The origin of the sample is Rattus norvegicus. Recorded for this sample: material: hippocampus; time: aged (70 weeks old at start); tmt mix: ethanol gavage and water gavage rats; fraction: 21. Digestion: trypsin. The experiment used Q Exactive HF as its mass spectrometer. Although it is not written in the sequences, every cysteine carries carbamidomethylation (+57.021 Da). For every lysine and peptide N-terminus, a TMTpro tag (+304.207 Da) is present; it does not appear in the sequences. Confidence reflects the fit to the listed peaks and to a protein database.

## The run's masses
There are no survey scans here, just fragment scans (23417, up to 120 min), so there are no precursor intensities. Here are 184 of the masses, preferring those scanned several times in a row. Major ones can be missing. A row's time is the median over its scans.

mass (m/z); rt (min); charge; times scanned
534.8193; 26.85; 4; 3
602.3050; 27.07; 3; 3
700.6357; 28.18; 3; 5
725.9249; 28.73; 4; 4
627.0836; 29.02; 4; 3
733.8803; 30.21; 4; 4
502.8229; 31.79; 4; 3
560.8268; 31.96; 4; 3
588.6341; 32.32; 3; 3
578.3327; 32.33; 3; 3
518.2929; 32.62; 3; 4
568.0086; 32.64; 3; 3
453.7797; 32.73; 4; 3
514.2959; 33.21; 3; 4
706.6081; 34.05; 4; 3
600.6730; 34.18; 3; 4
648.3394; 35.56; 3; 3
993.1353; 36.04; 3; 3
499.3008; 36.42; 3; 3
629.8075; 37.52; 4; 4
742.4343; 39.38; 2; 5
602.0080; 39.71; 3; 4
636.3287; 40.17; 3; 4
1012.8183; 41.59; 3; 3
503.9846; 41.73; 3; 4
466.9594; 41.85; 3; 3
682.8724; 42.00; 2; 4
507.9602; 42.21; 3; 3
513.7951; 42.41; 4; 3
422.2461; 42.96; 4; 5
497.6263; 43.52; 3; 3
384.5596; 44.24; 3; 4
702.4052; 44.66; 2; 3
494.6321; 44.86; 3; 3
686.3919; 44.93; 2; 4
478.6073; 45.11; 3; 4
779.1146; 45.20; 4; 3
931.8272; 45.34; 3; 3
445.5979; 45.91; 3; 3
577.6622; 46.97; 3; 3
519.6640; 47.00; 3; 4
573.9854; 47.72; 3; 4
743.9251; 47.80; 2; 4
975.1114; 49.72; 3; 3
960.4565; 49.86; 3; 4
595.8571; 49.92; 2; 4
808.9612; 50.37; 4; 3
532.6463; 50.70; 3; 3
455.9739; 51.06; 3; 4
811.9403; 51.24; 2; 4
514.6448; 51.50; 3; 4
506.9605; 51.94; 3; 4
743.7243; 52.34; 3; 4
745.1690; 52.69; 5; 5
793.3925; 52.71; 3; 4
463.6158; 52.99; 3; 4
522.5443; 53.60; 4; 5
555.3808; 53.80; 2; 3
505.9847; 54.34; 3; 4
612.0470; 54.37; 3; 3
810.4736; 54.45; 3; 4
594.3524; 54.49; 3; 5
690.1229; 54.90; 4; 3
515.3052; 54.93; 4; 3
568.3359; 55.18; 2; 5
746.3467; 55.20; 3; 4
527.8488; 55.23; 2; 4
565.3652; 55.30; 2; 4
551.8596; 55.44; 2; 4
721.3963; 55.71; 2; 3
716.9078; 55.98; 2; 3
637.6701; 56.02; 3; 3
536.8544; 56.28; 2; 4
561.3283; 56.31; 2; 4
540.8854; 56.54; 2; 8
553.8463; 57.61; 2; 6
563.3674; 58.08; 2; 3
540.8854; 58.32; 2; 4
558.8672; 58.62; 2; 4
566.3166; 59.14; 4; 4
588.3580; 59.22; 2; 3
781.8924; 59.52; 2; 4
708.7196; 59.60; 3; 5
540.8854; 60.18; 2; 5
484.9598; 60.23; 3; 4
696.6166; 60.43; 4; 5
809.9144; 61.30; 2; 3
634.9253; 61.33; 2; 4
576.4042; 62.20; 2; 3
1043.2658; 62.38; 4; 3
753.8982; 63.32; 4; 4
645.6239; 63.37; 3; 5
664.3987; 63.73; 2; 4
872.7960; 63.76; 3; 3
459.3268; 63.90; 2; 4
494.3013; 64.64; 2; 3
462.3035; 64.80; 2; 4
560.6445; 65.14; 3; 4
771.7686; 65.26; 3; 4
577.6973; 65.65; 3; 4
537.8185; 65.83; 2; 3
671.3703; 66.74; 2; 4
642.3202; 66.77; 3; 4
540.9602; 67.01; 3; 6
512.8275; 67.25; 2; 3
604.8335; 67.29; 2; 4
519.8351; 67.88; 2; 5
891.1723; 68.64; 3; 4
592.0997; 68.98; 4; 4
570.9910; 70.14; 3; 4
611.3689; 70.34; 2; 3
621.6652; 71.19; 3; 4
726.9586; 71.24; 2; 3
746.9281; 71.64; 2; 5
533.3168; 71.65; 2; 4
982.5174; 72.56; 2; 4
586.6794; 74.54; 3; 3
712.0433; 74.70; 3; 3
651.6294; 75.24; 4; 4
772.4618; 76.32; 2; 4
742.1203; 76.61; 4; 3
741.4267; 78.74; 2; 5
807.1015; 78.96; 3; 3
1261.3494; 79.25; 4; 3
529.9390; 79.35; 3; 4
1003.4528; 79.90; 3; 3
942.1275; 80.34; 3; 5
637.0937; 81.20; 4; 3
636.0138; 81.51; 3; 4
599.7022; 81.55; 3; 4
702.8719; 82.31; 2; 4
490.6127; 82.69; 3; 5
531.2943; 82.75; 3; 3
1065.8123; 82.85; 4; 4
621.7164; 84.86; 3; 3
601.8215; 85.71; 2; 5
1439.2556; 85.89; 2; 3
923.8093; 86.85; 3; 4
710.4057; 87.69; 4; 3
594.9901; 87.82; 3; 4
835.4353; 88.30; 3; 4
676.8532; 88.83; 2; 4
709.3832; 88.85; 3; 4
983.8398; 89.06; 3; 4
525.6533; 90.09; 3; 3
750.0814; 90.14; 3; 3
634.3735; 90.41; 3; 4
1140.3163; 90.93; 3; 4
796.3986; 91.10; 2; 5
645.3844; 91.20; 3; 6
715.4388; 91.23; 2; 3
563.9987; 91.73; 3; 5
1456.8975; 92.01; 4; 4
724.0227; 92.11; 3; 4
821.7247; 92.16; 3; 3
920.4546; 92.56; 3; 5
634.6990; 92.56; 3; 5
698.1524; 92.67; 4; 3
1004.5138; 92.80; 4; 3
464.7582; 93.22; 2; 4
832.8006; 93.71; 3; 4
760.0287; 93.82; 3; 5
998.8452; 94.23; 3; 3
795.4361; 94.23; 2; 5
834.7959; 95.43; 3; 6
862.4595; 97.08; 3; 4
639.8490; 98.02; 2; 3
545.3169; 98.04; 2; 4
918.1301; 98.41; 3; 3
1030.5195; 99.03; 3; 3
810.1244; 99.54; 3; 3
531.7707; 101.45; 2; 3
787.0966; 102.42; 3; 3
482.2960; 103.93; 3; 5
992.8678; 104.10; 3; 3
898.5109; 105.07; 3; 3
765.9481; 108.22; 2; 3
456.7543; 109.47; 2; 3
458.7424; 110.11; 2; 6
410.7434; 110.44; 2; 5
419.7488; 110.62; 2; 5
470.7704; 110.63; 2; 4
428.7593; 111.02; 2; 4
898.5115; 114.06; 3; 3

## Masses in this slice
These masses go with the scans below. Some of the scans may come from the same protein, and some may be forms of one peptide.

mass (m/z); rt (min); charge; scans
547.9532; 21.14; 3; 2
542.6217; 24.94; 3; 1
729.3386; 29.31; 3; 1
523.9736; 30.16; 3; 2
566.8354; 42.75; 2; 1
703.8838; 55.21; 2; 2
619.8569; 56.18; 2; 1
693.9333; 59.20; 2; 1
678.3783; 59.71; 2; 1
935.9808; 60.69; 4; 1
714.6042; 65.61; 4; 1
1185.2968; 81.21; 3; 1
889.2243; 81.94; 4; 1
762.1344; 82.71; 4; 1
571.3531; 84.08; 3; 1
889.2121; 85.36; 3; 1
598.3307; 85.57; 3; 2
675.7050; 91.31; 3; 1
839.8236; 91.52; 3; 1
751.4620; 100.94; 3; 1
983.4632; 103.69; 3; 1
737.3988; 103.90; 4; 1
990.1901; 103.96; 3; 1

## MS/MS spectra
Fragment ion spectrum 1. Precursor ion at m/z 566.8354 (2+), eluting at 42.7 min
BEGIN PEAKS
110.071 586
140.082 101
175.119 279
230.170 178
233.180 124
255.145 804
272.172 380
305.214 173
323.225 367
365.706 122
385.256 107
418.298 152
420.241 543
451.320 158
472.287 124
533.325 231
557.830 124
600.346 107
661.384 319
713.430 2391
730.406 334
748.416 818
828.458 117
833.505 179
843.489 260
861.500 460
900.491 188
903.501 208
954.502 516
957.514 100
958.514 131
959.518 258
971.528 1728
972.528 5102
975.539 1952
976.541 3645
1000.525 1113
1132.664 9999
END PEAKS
Peak identities: 175.119 y1, 272.172 y2, 385.256 y3, 472.287 y4, 600.346 y5, 713.430 y6, 420.241 b1, 533.325 b2, 661.384 b3, 748.416 b4, 861.500 b5, 255.145 y2-NH3, 730.406 b4-H2O, 843.489 b5-H2O, 833.505 a5, 557.830 parent-H2O(2+), 1132.664 parent, 305.214 cleaved tag
Sequence: DIQSLPR
Conf.: confident, 99%
Protein: EH domain-containing protein 1 (Ehd1, Q641Z6) (or a close relative)

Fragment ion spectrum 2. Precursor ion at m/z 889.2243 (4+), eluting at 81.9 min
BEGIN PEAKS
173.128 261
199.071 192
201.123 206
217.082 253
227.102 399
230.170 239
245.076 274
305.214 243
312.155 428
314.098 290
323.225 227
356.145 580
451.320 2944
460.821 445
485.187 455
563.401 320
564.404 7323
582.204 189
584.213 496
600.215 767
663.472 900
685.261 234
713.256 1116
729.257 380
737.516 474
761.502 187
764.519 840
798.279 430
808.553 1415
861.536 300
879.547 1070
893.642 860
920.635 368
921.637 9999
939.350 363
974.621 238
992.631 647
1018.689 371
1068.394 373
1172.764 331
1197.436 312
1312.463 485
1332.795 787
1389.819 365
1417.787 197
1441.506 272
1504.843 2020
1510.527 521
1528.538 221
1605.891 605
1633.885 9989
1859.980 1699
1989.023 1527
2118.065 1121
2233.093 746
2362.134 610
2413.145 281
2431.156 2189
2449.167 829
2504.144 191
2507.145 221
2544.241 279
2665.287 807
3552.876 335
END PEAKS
Peak identities: 451.320 y1, 564.404 y2, 663.472 y3, 764.519 y4, 879.547 y5, 992.631 y6, 737.516 b1, 808.553 b2, 921.637 b3, 1018.689 b4, 1172.764 b6, 1332.795 b7, 1389.819 b8, 1504.843 b9, 1633.885 b10, 1859.980 b12, 1989.023 b13, 2118.065 b14, 2233.093 b15, 2362.134 b16, 2449.167 b17, 861.536 y5-H2O, 974.621 y6-H2O, 2431.156 b17-H2O, 2544.241 b18-H2O, 893.642 a3, 1605.891 a10, 173.128 int. SI-CO, 199.071 int. ES-H2O, 201.123 int. SI, 217.082 int. ES, 227.102 int. EP, 245.076 int. DE, 356.145 int. EPE, 485.187 int. EPEE, 584.213 int. PPGCGD, 600.215 int. PEEED, 729.257 int. PEEEDE, 305.214 cleaved tag
Sequence: KAIPPGCGDEPEEEDESILDTVIK
Conf.: confident, 99%
Protein: Complexin-1 (Cplx1, P63041)

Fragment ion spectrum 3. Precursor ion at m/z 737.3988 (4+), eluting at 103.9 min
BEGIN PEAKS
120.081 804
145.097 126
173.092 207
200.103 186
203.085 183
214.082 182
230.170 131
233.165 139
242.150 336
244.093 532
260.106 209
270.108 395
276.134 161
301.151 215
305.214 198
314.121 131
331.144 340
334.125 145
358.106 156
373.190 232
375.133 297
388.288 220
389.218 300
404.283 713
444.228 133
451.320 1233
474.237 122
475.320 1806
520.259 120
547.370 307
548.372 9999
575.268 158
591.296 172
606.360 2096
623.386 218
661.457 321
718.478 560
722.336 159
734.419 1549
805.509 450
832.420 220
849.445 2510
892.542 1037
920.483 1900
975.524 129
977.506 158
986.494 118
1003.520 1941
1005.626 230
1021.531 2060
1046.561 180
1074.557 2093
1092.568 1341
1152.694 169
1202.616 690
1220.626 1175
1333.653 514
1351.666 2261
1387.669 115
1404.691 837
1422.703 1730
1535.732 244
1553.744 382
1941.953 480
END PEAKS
Peak identities: 451.320 y1, 548.372 y2, 661.457 y3, 718.478 y4, 805.509 y5, 892.542 y6, 1005.626 y7, 1152.694 y8, 404.283 b1, 475.320 b2, 606.360 b3, 734.419 b4, 849.445 b5, 920.483 b6, 1021.531 b7, 1092.568 b8, 1220.626 b9, 1351.666 b10, 1422.703 b11, 1553.744 b12, 1941.953 b15, 832.420 b5-NH3, 1003.520 b7-H2O, 1074.557 b8-H2O, 1202.616 b9-H2O, 1333.653 b10-H2O, 1404.691 b11-H2O, 1535.732 b12-H2O, 145.097 int. AT-CO, 173.092 int. AT, 200.103 int. AQ, 203.085 int. AM, 242.150 int. LQ, 244.093 int. QD, 260.106 int. MQ, 276.134 int. QF, 301.151 int. TAQ, 331.144 int. AMQ, 334.125 int. MAM, 373.190 int. MLQ, 375.133 int. MQD, 389.218 int. LQF, 444.228 int. AMLQ, 520.259 int. MLQF, 120.081 immonium F, 305.214 cleaved tag
Sequence: VAMQDATAQMAMLQFISSGLPK
Conf.: confident, 99%
Protein: Aconitate hydratase, mitochondrial (Aco2, Q9ER34)

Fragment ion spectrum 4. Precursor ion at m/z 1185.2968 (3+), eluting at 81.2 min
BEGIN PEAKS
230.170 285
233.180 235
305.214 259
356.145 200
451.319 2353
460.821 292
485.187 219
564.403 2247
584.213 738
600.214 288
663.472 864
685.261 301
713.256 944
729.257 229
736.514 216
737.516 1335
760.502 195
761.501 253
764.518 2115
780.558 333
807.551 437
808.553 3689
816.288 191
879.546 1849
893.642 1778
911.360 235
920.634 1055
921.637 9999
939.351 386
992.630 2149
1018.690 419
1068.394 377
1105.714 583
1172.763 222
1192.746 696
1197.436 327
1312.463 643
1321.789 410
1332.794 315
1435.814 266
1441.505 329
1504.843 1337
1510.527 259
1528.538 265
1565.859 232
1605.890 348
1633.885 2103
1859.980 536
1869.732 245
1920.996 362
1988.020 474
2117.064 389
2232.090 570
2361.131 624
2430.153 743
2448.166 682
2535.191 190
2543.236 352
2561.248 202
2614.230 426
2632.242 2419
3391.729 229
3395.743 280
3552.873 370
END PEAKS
Same neutral mass as scan 2, at another charge. Shared peaks include scan 2's b10, b12, y1, y2, y3, y4, y5 and y6.
Peak identities: 451.319 y1, 564.403 y2, 663.472 y3, 764.518 y4, 879.546 y5, 992.630 y6, 1105.714 y7, 1192.746 y8, 1321.789 y9, 1565.859 y11, 1920.996 y14, 737.516 b1, 808.553 b2, 921.637 b3, 1018.690 b4, 1172.763 b6, 1332.794 b7, 1504.843 b9, 1633.885 b10, 1859.980 b12, 780.558 a2, 893.642 a3, 1605.890 a10, 356.145 int. EPE, 485.187 int. EPEE, 584.213 int. PPGCGD, 600.214 int. PEEED, 729.257 int. PEEEDE, 305.214 cleaved tag
Sequence: KAIPPGCGDEPEEEDESILDTVIK
Conf.: confident, 99%
Protein: Complexin-1 (Cplx1, P63041)

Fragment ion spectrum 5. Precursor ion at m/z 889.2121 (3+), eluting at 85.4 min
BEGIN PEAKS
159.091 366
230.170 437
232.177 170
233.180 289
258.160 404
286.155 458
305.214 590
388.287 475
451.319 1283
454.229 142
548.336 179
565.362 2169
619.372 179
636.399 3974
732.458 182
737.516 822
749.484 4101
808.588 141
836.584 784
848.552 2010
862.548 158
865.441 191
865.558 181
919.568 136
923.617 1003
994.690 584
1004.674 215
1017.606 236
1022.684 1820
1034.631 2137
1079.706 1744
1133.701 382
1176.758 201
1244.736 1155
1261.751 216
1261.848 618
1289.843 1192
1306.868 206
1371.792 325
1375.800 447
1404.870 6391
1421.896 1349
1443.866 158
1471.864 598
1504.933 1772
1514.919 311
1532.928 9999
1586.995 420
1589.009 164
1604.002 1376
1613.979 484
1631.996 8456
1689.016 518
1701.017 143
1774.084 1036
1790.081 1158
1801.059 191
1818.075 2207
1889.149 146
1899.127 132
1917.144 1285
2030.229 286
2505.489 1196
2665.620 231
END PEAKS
Peak identities: 451.319 y1, 565.362 y2, 636.399 y3, 749.484 y4, 848.552 y5, 1034.631 y6, 1133.701 y7, 1261.751 y8, 737.516 b1, 836.584 b2, 923.617 b3, 1022.684 b4, 1079.706 b5, 1176.758 b6, 1289.843 b7, 1404.870 b8, 1532.928 b9, 1631.996 b10, 1818.075 b11, 1917.144 b12, 2030.229 b13, 548.336 y2-NH3, 619.372 y3-NH3, 732.458 y4-NH3, 1017.606 y6-NH3, 1244.736 y8-NH3, 1471.864 y10-H2O, 1004.674 b4-H2O, 1514.919 b9-H2O, 1613.979 b10-H2O, 1801.059 b11-NH3, 1899.127 b12-H2O, 808.588 a2, 994.690 a4, 1261.848 a7, 1504.933 a9, 1604.002 a10, 1790.081 a11, 1889.149 a12, 2665.620 parent, 258.160 int. VW-CO, 286.155 int. VW, 454.229 int. PLDQ, 159.091 immonium W, 305.214 cleaved tag
Sequence: KVSVGPLDQVWVIANK
Conf.: confident, 99%
Protein: Tectonin beta-propeller repeat-containing protein 1 (Tecpr1, Q3ZBA0)

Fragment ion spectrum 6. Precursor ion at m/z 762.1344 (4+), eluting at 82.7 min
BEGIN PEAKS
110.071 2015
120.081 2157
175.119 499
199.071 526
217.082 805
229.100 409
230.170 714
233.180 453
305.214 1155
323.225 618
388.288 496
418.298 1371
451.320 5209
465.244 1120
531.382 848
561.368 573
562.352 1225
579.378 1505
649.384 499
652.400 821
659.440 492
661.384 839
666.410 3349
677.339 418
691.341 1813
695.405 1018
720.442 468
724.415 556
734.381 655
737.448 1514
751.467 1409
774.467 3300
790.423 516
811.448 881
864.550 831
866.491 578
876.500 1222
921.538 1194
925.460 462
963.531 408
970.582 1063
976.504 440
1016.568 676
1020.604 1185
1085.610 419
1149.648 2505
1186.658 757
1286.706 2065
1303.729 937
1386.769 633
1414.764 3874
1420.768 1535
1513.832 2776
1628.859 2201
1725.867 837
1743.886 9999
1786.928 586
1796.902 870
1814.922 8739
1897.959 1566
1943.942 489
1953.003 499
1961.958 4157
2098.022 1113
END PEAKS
Peak identities: 451.320 y1, 579.378 y2, 666.410 y3, 737.448 y4, 866.491 y5, 418.298 b1, 531.382 b2, 659.440 b3, 774.467 b4, 921.538 b5, 1020.604 b6, 1149.648 b7, 1286.706 b8, 1414.764 b9, 1513.832 b10, 1628.859 b11, 1743.886 b12, 1814.922 b13, 561.368 y2-H2O, 562.352 y2-NH3, 649.384 y3-NH3, 1725.867 b12-H2O, 1796.902 b13-H2O, 1386.769 a9, 1786.928 a13, 199.071 int. SE-H2O, 217.082 int. SE, 110.071 immonium H, 120.081 immonium F, 305.214 cleaved tag
Sequence: ILQDFVEHQVDDAMM[Oxidation]SEASQK
Conf.: possible, 55%
Other candidates: ILQDFVEHQVDDAM[Oxidation]MSEASQK (possible, 45%)
Protein: Asparagine synthetase [glutamine-hydrolyzing] (Asns, P49088)

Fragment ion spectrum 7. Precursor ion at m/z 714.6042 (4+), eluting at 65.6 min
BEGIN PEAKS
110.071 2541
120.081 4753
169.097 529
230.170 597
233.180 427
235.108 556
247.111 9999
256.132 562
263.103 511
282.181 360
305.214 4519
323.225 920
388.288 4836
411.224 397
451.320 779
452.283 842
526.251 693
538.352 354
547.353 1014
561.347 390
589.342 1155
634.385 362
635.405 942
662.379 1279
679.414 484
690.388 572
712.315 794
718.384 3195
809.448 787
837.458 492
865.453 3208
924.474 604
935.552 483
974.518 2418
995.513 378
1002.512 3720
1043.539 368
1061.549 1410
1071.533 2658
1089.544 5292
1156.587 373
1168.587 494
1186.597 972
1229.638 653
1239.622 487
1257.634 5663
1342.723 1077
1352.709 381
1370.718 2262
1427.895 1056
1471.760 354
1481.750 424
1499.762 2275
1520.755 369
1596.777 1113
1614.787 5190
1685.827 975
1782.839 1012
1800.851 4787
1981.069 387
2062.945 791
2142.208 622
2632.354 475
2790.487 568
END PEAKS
Peak identities: 247.111 y2, 679.414 y3, 452.283 b1, 589.342 b2, 718.384 b3, 865.453 b4, 1002.512 b5, 1089.544 b6, 1186.597 b7, 1257.634 b8, 1370.718 b9, 1499.762 b10, 1614.787 b11, 1685.827 b12, 1800.851 b13, 2062.945 b15, 1071.533 b6-H2O, 1168.587 b7-H2O, 1239.622 b8-H2O, 1352.709 b9-H2O, 1481.750 b10-H2O, 1596.777 b11-H2O, 1782.839 b13-H2O, 561.347 a2, 690.388 a3, 837.458 a4, 974.518 a5, 1061.549 a6, 1229.638 a8, 1342.723 a9, 1471.760 a10, 169.097 int. PA, 235.108 int. DF-CO, 256.132 int. SPA, 263.103 int. DF, 282.181 int. PAL, 411.224 int. PALE, 526.251 int. PALED, 547.353 int. NK, 662.379 int. DNK, 809.448 int. FDNK, 110.071 immonium H, 120.081 immonium F, 305.214 cleaved tag
Sequence: FHEFHSPALEDADFDNKPM
Conf.: confident, 99%
Protein: EH domain-containing protein 1 (Ehd1, Q641Z6) (or a close relative)

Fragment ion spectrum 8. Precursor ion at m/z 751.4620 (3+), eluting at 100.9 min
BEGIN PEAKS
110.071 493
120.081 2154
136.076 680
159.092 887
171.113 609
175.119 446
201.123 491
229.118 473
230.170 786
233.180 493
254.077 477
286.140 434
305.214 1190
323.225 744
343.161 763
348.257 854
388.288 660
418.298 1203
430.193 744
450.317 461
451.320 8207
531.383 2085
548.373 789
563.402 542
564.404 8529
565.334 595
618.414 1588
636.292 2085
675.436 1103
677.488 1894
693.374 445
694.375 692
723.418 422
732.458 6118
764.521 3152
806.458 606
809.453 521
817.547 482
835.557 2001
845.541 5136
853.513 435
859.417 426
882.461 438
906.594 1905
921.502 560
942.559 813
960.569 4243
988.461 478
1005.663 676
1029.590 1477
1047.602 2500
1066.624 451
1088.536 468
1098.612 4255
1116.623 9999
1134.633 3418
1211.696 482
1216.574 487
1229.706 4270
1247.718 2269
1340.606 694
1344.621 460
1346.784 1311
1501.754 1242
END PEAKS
Peak identities: 451.320 y1, 564.404 y2, 677.488 y3, 764.521 y4, 835.557 y5, 906.594 y6, 1005.663 y7, 418.298 b1, 531.383 b2, 618.414 b3, 675.436 b4, 732.458 b5, 845.541 b6, 960.569 b7, 1047.602 b8, 1134.633 b9, 1247.718 b10, 1346.784 b11, 817.547 y5-H2O, 942.559 b7-H2O, 1029.590 b8-H2O, 1116.623 b9-H2O, 1229.706 b10-H2O, 171.113 int. GL, 201.123 int. LS, 229.118 int. LD, 286.140 int. GLD, 343.161 int. GGLD, 305.214 cleaved tag
Sequence: LLSGGLDSSLVAASLLK
Conf.: confident, 99%
Protein: Asparagine synthetase [glutamine-hydrolyzing] (Asns, P49088)

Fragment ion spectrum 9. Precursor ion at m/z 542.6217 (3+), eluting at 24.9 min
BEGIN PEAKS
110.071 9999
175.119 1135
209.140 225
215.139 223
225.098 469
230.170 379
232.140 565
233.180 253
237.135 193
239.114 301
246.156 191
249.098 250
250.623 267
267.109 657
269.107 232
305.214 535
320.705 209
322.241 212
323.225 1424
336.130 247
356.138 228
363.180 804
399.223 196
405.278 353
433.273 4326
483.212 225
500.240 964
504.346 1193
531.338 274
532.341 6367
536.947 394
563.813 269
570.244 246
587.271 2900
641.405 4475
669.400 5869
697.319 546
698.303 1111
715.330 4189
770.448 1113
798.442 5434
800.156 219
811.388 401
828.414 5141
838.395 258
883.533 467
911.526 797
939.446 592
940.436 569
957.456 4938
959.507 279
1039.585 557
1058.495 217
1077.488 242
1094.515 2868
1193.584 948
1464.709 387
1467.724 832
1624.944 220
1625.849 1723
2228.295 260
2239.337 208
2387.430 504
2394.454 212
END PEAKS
Peak identities: 175.119 y1, 232.140 y2, 363.180 y3, 500.240 y4, 250.623 y4(2+), 587.271 y5, 715.330 y6, 828.414 y7, 957.456 y8, 1094.515 y9, 1193.584 y10, 433.273 b1, 532.341 b2, 669.400 b3, 798.442 b4, 911.526 b5, 1039.585 b6, 563.813 b7(2+), 483.212 y4-NH3, 570.244 y5-NH3, 697.319 y6-H2O, 698.303 y6-NH3, 811.388 y7-NH3, 939.446 y8-H2O, 940.436 y8-NH3, 1077.488 y9-NH3, 405.278 a1, 504.346 a2, 641.405 a3, 770.448 a4, 883.533 a5, 536.947 parent-NH3(3+), 1625.849 parent, 209.140 int. VH-CO, 225.098 int. SH, 237.135 int. VH, 239.114 int. HE-CO, 249.098 int. HE-H2O, 267.109 int. HE, 269.107 int. HM, 356.138 int. SHM, 110.071 immonium H, 305.214 cleaved tag
Sequence: QVHEIQSHMGR
Conf.: confident, 99%
Protein: Golgi SNAP receptor complex member 2 (Gosr2, O35165)

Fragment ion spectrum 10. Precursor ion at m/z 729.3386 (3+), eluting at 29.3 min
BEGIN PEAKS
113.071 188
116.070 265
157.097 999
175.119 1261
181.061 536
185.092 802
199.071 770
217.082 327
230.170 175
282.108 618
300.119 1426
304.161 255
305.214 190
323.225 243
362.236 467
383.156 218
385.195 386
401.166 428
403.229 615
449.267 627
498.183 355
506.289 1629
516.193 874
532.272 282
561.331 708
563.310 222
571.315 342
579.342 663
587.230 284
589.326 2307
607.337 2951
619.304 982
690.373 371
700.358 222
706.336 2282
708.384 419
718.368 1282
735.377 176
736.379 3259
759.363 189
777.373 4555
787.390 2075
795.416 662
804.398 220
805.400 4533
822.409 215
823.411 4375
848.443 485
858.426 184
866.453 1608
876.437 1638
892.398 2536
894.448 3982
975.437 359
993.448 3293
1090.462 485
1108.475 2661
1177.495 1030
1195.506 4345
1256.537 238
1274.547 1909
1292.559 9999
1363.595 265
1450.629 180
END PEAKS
Peak identities: 175.119 y1, 304.161 y2, 403.229 y3, 532.272 y4, 619.304 y5, 706.336 y6, 777.373 y7, 892.398 y8, 993.448 y9, 1108.475 y10, 1195.506 y11, 1292.559 y12, 1363.595 y13, 1450.629 y14, 362.236 b1, 449.267 b2, 506.289 b3, 607.337 b4, 736.379 b5, 823.411 b6, 894.448 b7, 759.363 y7-H2O, 975.437 y9-H2O, 1090.462 y10-H2O, 1177.495 y11-H2O, 1274.547 y12-H2O, 589.326 b4-H2O, 718.368 b5-H2O, 805.400 b6-H2O, 876.437 b7-H2O, 579.342 a4, 708.384 a5, 795.416 a6, 866.453 a7, 157.097 int. PS-CO, 185.092 int. PS, 199.071 int. ES-H2O, 217.082 int. ES, 282.108 int. PSD-H2O, 300.119 int. PSD, 401.166 int. PSDT, 516.193 int. PSDTD, 587.230 int. PSDTDA, 305.214 cleaved tag
Sequence: GSGTESAPSDTDASSEVER
Conf.: confident, 99%
Protein: Tectonin beta-propeller repeat-containing protein 1 (Tecpr1, Q3ZBA0)

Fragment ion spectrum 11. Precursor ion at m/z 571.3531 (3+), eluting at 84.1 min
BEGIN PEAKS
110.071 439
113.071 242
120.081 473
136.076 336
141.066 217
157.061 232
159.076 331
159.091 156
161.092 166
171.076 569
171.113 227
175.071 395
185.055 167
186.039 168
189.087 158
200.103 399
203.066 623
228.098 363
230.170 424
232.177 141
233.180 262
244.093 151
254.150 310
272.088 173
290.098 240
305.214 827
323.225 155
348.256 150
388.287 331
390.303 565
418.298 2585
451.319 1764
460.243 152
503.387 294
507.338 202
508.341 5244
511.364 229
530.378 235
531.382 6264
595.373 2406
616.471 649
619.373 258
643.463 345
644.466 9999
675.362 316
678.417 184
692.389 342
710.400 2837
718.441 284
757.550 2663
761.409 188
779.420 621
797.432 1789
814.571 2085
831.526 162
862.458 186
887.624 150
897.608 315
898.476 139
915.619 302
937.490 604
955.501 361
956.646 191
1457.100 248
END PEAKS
Peak identities: 451.319 y1, 508.341 y2, 595.373 y3, 710.400 y4, 797.432 y5, 898.476 y6, 955.501 y7, 418.298 b1, 531.382 b2, 644.466 b3, 757.550 b4, 814.571 b5, 915.619 b6, 692.389 y4-H2O, 779.420 y5-H2O, 937.490 y7-H2O, 897.608 b6-H2O, 390.303 a1, 503.387 a2, 616.471 a3, 887.624 a6, 141.066 int. GT-H2O, 159.076 int. GT, 161.092 int. TS-CO, 171.076 int. TS-H2O, 171.113 int. LG, 175.071 int. SN[Deamidated]-CO, 185.055 int. SN[Deamidated]-H2O, 189.087 int. TS, 203.066 int. SN[Deamidated], 272.088 int. SN[Deamidated]S-H2O, 290.098 int. SN[Deamidated]S, 305.214 cleaved tag
Sequence: LLLLGTSN[Deamidated]SGK
Conf.: confident, 99%
Protein: Guanine nucleotide-binding protein G(z) subunit alpha (Gnaz, P19627)

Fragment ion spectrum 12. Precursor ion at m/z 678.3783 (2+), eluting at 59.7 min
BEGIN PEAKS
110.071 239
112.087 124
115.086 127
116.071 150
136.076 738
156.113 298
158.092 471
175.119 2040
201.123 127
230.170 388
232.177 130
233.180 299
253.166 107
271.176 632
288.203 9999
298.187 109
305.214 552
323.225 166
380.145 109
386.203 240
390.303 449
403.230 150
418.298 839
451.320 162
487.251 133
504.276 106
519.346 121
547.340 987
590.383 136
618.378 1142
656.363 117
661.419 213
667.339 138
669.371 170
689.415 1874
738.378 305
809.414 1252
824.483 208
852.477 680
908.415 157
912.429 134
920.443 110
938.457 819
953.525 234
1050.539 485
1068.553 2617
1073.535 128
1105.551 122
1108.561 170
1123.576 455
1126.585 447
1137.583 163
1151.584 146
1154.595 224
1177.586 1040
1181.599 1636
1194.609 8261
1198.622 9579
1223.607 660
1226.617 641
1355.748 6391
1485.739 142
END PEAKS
Peak identities: 175.119 y1, 288.203 y2, 403.230 y3, 504.276 y4, 667.339 y5, 738.378 y6, 809.414 y7, 938.457 y8, 418.298 b1, 547.340 b2, 618.378 b3, 689.415 b4, 852.477 b5, 953.525 b6, 1068.553 b7, 158.092 y1-NH3, 271.176 y2-NH3, 386.203 y3-NH3, 487.251 y4-NH3, 920.443 y8-H2O, 1050.539 b7-H2O, 390.303 a1, 519.346 a2, 590.383 a3, 661.419 a4, 824.483 a5, 669.371 parent-H2O(2+), 1355.748 parent, 380.145 int. YTD, 112.087 immonium R-NH3, 136.076 immonium Y, 305.214 cleaved tag
Sequence: LEAAYTDLR
Conf.: confident, 99%
Protein: Tubulin-specific chaperone A (Tbca, Q6PEC1)

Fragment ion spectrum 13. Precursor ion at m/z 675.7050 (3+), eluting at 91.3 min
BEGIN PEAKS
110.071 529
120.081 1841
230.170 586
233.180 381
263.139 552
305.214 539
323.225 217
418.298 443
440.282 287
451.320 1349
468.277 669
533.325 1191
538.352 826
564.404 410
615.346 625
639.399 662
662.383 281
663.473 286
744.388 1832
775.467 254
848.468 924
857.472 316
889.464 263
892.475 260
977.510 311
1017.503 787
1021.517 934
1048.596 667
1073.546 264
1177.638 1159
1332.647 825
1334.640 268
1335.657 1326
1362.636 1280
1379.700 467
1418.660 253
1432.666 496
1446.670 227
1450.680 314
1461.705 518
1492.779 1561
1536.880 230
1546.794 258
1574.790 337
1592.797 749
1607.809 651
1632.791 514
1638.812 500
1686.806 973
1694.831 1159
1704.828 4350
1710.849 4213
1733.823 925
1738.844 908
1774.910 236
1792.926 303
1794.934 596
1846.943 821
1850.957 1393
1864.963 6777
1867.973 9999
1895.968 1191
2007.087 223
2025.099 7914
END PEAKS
Peak identities: none made
Sequence: not identified

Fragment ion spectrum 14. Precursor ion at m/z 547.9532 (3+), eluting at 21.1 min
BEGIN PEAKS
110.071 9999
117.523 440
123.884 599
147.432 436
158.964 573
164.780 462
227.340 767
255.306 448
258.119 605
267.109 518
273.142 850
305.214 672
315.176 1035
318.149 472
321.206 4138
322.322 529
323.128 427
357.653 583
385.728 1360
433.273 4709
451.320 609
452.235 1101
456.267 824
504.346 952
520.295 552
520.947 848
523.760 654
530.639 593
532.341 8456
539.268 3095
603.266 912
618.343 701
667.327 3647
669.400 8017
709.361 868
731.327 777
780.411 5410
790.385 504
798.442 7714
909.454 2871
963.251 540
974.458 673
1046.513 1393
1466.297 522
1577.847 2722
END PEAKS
Against scan 9, this peptide measures about 15.99 Da heavier. Recurring here: that scan's b1, b2, b3 and b4. Moved by the same mass: that scan's y5 to 603.266, y6 to 731.327.
Peak identities: 603.266 y5, 731.327 y6, 433.273 b1, 532.341 b2, 669.400 b3, 798.442 b4, 456.267 b5(2+), 520.295 b6(2+), 315.176 y3-CH4SO, 452.235 y4-CH4SO, 539.268 y5-CH4SO, 667.327 y6-CH4SO, 357.653 y6-NH3(2+), 780.411 y7-CH4SO, 909.454 y8-CH4SO, 1046.513 y9-CH4SO, 504.346 a2, 267.109 int. HE, 110.071 immonium H, 305.214 cleaved tag
Sequence: QVHEIQSHM[Oxidation]GR
Conf.: confident, 99%
Protein: Golgi SNAP receptor complex member 2 (Gosr2, O35165)

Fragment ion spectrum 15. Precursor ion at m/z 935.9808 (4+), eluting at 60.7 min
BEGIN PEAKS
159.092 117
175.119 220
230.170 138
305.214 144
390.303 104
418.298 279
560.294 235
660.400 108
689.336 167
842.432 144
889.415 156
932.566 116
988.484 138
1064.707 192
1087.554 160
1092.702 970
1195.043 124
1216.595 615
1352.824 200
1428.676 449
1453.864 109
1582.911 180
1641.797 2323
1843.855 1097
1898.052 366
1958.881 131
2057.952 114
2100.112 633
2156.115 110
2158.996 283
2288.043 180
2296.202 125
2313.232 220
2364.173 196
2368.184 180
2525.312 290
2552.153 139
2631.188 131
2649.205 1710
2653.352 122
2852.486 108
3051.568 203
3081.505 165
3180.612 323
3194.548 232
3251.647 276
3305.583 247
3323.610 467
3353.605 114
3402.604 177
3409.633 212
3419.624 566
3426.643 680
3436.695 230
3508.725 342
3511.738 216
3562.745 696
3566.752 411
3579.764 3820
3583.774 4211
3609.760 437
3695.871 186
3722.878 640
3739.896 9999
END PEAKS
Peak identities: 175.119 y1, 560.294 y4, 689.336 y5, 889.415 y7, 988.484 y8, 1087.554 y9, 1216.595 y10, 1428.676 y12, 1641.797 y14, 1843.855 y16, 1958.881 y17, 2057.952 y18, 2158.996 y19, 2288.043 y20, 1195.043 y21(2+), 2552.153 y22, 2649.205 y23, 3081.505 y24, 3323.610 y26, 418.298 b1, 660.400 b3, 1092.702 b4, 1352.824 b6, 1453.864 b7, 1582.911 b8, 1898.052 b11, 2100.112 b13, 2313.232 b15, 2525.312 b17, 2852.486 b20, 2631.188 y23-H2O, 3305.583 y26-H2O, 2296.202 b15-NH3, 390.303 a1, 1064.707 a4, 159.092 immonium W, 305.214 cleaved tag
Sequence: IQNKPYTETVDSDGRPDEVVAEEAWQR
Conf.: confident, 99%
Protein: Ubiquitin carboxyl-terminal hydrolase 19 (Usp19, Q6J1Y9)

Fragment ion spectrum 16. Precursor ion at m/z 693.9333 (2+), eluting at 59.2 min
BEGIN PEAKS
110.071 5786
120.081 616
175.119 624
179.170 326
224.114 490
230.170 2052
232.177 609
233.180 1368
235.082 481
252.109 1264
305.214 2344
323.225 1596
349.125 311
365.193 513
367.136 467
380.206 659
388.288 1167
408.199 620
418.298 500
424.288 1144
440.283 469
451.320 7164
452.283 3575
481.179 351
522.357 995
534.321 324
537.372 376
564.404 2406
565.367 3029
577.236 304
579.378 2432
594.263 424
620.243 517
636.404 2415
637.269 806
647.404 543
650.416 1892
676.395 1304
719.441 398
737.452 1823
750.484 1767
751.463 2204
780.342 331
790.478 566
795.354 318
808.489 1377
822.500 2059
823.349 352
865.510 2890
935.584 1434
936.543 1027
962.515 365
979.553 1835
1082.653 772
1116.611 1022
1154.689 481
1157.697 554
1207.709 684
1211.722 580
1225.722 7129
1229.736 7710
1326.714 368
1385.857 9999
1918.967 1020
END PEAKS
Peak identities: 451.320 y1, 522.357 y2, 579.378 y3, 650.416 y4, 751.463 y5, 822.500 y6, 935.584 y7, 452.283 b1, 565.367 b2, 636.404 b3, 737.452 b4, 808.489 b5, 865.510 b6, 936.543 b7, 719.441 b4-H2O, 790.478 b5-H2O, 424.288 a1, 537.372 a2, 120.081 immonium F, 305.214 cleaved tag
Sequence: FLATAGAK
Conf.: confident, 99%
Protein: Aconitate hydratase, mitochondrial (Aco2, Q9ER34)

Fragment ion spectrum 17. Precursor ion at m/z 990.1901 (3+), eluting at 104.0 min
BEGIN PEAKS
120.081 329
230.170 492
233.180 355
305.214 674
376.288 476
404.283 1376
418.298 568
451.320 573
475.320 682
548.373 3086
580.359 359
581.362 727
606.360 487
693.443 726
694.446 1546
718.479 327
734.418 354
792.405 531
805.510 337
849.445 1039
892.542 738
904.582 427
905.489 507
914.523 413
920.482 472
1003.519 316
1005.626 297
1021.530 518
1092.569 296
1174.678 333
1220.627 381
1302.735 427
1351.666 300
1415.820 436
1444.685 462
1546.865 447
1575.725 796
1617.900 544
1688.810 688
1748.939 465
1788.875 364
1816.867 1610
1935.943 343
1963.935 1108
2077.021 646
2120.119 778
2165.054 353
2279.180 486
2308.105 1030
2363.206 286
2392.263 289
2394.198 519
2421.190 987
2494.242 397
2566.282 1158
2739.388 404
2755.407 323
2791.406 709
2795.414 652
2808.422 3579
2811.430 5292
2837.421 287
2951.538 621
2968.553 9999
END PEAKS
Peak identities: none made
Sequence: none found

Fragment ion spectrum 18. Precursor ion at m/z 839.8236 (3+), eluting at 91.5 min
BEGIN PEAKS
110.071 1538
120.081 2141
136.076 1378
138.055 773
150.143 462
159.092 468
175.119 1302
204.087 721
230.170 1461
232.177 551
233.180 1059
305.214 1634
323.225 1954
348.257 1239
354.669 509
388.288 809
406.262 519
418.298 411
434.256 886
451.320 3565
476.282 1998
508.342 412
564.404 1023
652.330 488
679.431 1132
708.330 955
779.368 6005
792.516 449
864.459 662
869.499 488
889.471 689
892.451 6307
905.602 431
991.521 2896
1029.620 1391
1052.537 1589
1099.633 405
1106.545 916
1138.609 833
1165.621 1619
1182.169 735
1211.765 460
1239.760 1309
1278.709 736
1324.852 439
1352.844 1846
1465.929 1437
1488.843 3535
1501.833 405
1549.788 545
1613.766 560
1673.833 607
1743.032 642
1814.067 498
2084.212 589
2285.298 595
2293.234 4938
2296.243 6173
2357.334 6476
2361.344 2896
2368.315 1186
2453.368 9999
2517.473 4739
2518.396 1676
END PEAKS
Peak identities: 175.119 y1, 476.282 y4, 889.471 y8, 1052.537 y9, 1165.621 y10, 1278.709 y11, 1488.843 y13, 2084.212 y15, 434.256 b1, 1029.620 b3, 1239.760 b5, 1352.844 b6, 1465.929 b7, 1743.032 b9, 1814.067 b10, 406.262 a1, 1211.765 a5, 1324.852 a6, 2517.473 parent, 136.076 immonium Y, 305.214 cleaved tag
Sequence: EYKPLIIYNAIDSLTR
Conf.: confident, 99%
Protein: Guanine nucleotide-binding protein G(z) subunit alpha (Gnaz, P19627)

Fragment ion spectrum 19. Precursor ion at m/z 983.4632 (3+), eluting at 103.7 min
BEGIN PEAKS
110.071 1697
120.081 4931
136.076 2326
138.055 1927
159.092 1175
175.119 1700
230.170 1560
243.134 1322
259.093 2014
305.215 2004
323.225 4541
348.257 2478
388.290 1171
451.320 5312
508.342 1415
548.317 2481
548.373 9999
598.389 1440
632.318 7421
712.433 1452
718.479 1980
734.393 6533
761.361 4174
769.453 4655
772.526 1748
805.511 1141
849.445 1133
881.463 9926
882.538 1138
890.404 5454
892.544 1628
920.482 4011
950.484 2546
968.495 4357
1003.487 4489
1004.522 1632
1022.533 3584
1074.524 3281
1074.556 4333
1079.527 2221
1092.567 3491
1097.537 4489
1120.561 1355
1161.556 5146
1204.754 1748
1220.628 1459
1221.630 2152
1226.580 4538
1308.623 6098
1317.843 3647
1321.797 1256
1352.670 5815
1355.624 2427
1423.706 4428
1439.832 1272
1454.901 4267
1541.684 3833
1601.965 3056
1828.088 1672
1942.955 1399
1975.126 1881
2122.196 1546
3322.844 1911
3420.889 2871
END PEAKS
Peak identities: 175.119 y1, 632.318 y5, 761.361 y6, 890.404 y7, 1003.487 y8, 1074.524 y9, 1161.556 y10, 1308.623 y11, 548.317 b2, 734.393 b3, 881.463 b4, 968.495 b5, 1097.537 b6, 1226.580 b7, 1355.624 b8, 1541.684 b10, 950.484 b5-H2O, 1079.527 b6-H2O, 243.134 int. LE, 259.093 int. EE, 120.081 immonium F, 159.092 immonium W, 305.215 cleaved tag
Sequence: GWWFSEEEADVFSALEEPTVCR
Conf.: confident, 99%
Protein: Esterase OVCA2 (Ovca2, A6HGP6)

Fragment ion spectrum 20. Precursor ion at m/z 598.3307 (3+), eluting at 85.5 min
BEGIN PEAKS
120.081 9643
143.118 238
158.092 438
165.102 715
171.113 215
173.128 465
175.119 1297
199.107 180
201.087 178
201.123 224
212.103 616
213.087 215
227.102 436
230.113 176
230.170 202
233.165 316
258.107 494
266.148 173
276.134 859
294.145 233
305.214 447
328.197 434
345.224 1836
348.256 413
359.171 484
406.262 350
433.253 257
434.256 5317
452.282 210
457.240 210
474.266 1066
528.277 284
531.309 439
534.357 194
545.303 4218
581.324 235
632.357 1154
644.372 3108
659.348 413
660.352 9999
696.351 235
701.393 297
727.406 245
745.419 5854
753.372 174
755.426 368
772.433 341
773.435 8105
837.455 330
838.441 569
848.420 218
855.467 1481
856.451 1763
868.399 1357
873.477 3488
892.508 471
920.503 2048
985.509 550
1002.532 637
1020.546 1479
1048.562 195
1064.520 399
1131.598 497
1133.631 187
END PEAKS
Peak identities: 175.119 y1, 345.224 y3, 474.266 y4, 545.303 y5, 644.372 y6, 745.419 y7, 873.477 y8, 1020.546 y9, 1133.631 y10, 434.256 b1, 531.309 b2, 660.352 b3, 773.435 b4, 920.503 b5, 1048.562 b6, 158.092 y1-NH3, 328.197 y3-NH3, 457.240 y4-NH3, 528.277 y5-NH3, 727.406 y7-H2O, 855.467 y8-H2O, 856.451 y8-NH3, 1002.532 y9-H2O, 755.426 b4-H2O, 1131.598 b7-H2O, 406.262 a1, 632.357 a3, 892.508 a5, 143.118 int. VA-CO, 171.113 int. VA, 173.128 int. TV-CO, 199.107 int. PE-CO, 201.087 int. AE, 201.123 int. TV, 212.103 int. QT-H2O, 227.102 int. PE, 230.113 int. QT, 258.107 int. AEG, 276.134 int. FQ, 120.081 immonium F, 305.214 cleaved tag
Sequence: EPELFQTVAEGLR
Conf.: confident, 99%
Protein: EH domain-containing protein 1 (Ehd1, Q641Z6)

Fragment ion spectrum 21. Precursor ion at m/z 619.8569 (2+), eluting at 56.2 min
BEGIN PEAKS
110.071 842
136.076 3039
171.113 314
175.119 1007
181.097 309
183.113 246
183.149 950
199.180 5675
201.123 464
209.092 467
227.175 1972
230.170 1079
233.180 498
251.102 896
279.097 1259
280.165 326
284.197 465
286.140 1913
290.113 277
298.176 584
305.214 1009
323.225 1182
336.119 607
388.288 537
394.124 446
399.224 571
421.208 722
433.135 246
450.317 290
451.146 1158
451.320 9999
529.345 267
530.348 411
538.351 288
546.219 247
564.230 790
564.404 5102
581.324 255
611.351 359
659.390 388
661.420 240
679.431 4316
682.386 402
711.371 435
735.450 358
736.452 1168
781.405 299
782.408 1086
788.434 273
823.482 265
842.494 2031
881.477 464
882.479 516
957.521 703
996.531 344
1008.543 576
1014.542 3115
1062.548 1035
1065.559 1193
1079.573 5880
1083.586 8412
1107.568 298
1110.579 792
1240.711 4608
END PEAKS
Peak identities: 175.119 y1, 529.345 y5, 581.324 b2, 781.405 b4, 682.386 a3, 611.351 parent-NH3(2+), 305.214 cleaved tag
Sequence: FEEAVIAR
Conf.: probable, 90%
Protein: Trafficking protein particle complex subunit 5 (Trappc5, B0BNE3)

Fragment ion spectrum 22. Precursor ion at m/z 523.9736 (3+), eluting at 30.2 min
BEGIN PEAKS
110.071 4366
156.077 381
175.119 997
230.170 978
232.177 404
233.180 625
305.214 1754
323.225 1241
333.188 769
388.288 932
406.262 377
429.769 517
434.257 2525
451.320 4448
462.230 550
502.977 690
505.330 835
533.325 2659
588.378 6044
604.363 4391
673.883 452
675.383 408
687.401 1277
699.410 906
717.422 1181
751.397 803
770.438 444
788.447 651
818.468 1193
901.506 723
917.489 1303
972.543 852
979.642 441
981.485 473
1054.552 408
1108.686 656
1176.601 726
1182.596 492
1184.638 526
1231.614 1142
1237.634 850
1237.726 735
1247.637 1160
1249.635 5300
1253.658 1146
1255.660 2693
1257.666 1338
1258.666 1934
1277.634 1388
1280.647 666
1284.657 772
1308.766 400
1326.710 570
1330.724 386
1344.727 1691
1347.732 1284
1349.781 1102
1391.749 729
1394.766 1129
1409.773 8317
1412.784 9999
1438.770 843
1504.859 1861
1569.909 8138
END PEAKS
Peak identities: 175.119 y1, 333.188 y3, 462.230 y4, 434.257 b1, 979.642 b3, 1108.686 b4, 1237.726 b5, 1308.766 b6, 406.262 a1, 1569.909 parent, 305.214 cleaved tag
Sequence: ELKEEASR
Conf.: probable, 90%
Protein: Stathmin-4 (Stmn4, P63043)

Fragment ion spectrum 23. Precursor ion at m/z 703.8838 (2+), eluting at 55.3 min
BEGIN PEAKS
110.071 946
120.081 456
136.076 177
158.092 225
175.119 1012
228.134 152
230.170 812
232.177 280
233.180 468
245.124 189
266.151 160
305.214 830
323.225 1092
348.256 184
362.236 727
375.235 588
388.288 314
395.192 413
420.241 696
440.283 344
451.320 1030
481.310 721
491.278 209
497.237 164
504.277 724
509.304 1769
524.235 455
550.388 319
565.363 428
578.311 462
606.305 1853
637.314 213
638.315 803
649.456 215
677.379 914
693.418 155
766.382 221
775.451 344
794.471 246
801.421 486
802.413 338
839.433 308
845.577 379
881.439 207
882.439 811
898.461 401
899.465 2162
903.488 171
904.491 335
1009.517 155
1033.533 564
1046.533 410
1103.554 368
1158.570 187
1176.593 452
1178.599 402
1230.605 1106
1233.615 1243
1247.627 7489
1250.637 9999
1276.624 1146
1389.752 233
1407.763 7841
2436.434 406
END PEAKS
Peak identities: 175.119 y1, 375.235 y3, 504.277 y4, 898.461 y8, 362.236 b1, 509.304 b2, 903.488 b6, 158.092 y1-NH3, 245.124 y2-NH3, 881.439 y8-NH3, 481.310 a2, 120.081 immonium F, 305.214 cleaved tag
Sequence: GFPPAEELSR
Conf.: probable, 90%
Protein: Small G protein signaling modulator 1 (Sgsm1, A0A8I6A6E1)

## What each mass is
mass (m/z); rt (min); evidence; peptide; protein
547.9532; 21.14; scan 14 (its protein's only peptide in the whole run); QVHEIQSHM[Oxidation]GR; Gosr2 (rests on one peptide)
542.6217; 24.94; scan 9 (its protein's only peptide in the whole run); QVHEIQSHMGR; Gosr2 (rests on one peptide)
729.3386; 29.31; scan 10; GSGTESAPSDTDASSEVER; Tecpr1
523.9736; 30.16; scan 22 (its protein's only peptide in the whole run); ELKEEASR; Stmn4 (rests on one peptide)
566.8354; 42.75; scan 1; DIQSLPR; Ehd1 (or a close relative)
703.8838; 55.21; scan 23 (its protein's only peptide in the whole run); GFPPAEELSR; Sgsm1 (rests on one peptide)
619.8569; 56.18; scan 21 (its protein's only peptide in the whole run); FEEAVIAR; Trappc5 (rests on one peptide)
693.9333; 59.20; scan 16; FLATAGAK; Aco2
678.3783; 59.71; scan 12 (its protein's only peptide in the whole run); LEAAYTDLR; Tbca (rests on one peptide)
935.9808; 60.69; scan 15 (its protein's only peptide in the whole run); IQNKPYTETVDSDGRPDEVVAEEAWQR; Usp19 (rests on one peptide)
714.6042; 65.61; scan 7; FHEFHSPALEDADFDNKPM; Ehd1 (or a close relative)
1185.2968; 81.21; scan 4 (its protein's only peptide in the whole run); KAIPPGCGDEPEEEDESILDTVIK; Cplx1 (rests on one peptide)
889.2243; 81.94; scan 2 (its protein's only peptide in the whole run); KAIPPGCGDEPEEEDESILDTVIK; Cplx1 (rests on one peptide)
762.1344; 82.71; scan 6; ILQDFVEHQVDDAMM[Oxidation]SEASQK (site uncertain); Asns
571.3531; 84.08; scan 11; LLLLGTSN[Deamidated]SGK; Gnaz
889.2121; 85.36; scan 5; KVSVGPLDQVWVIANK; Tecpr1
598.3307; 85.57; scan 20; EPELFQTVAEGLR; Ehd1
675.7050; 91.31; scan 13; not assigned; -
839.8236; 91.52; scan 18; EYKPLIIYNAIDSLTR; Gnaz
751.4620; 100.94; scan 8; LLSGGLDSSLVAASLLK; Asns
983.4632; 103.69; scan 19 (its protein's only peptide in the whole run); GWWFSEEEADVFSALEEPTVCR; Ovca2 (rests on one peptide)
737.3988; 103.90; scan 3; VAMQDATAQMAMLQFISSGLPK; Aco2
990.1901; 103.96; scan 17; not assigned; -

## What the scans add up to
- Scans 1, 7 and 20: 3 peptides of EH domain-containing protein 1 (Ehd1, Q641Z6). These scans cover residues 14-26, 42-60 and 281-287 of its 534 residues. 2 of the peptides could also come from a close relative.
- Scans 3 and 16: 2 peptides of Aconitate hydratase, mitochondrial (Aco2, Q9ER34). These scans cover residues 96-117 and 153-160 of its 780 residues.
- Scans 5 and 10: 2 peptides of Tectonin beta-propeller repeat-containing protein 1 (Tecpr1, Q3ZBA0). These scans cover residues 405-423 and 1085-1100 of its 1166 residues.
- Scans 6 and 8: 2 peptides of Asparagine synthetase [glutamine-hydrolyzing] (Asns, P49088). These scans cover residues 256-272 and 484-504 of its 561 residues.
- Scans 11 and 18: 2 peptides of Guanine nucleotide-binding protein G(z) subunit alpha (Gnaz, P19627). These scans cover residues 36-46 and 68-83 of its 355 residues.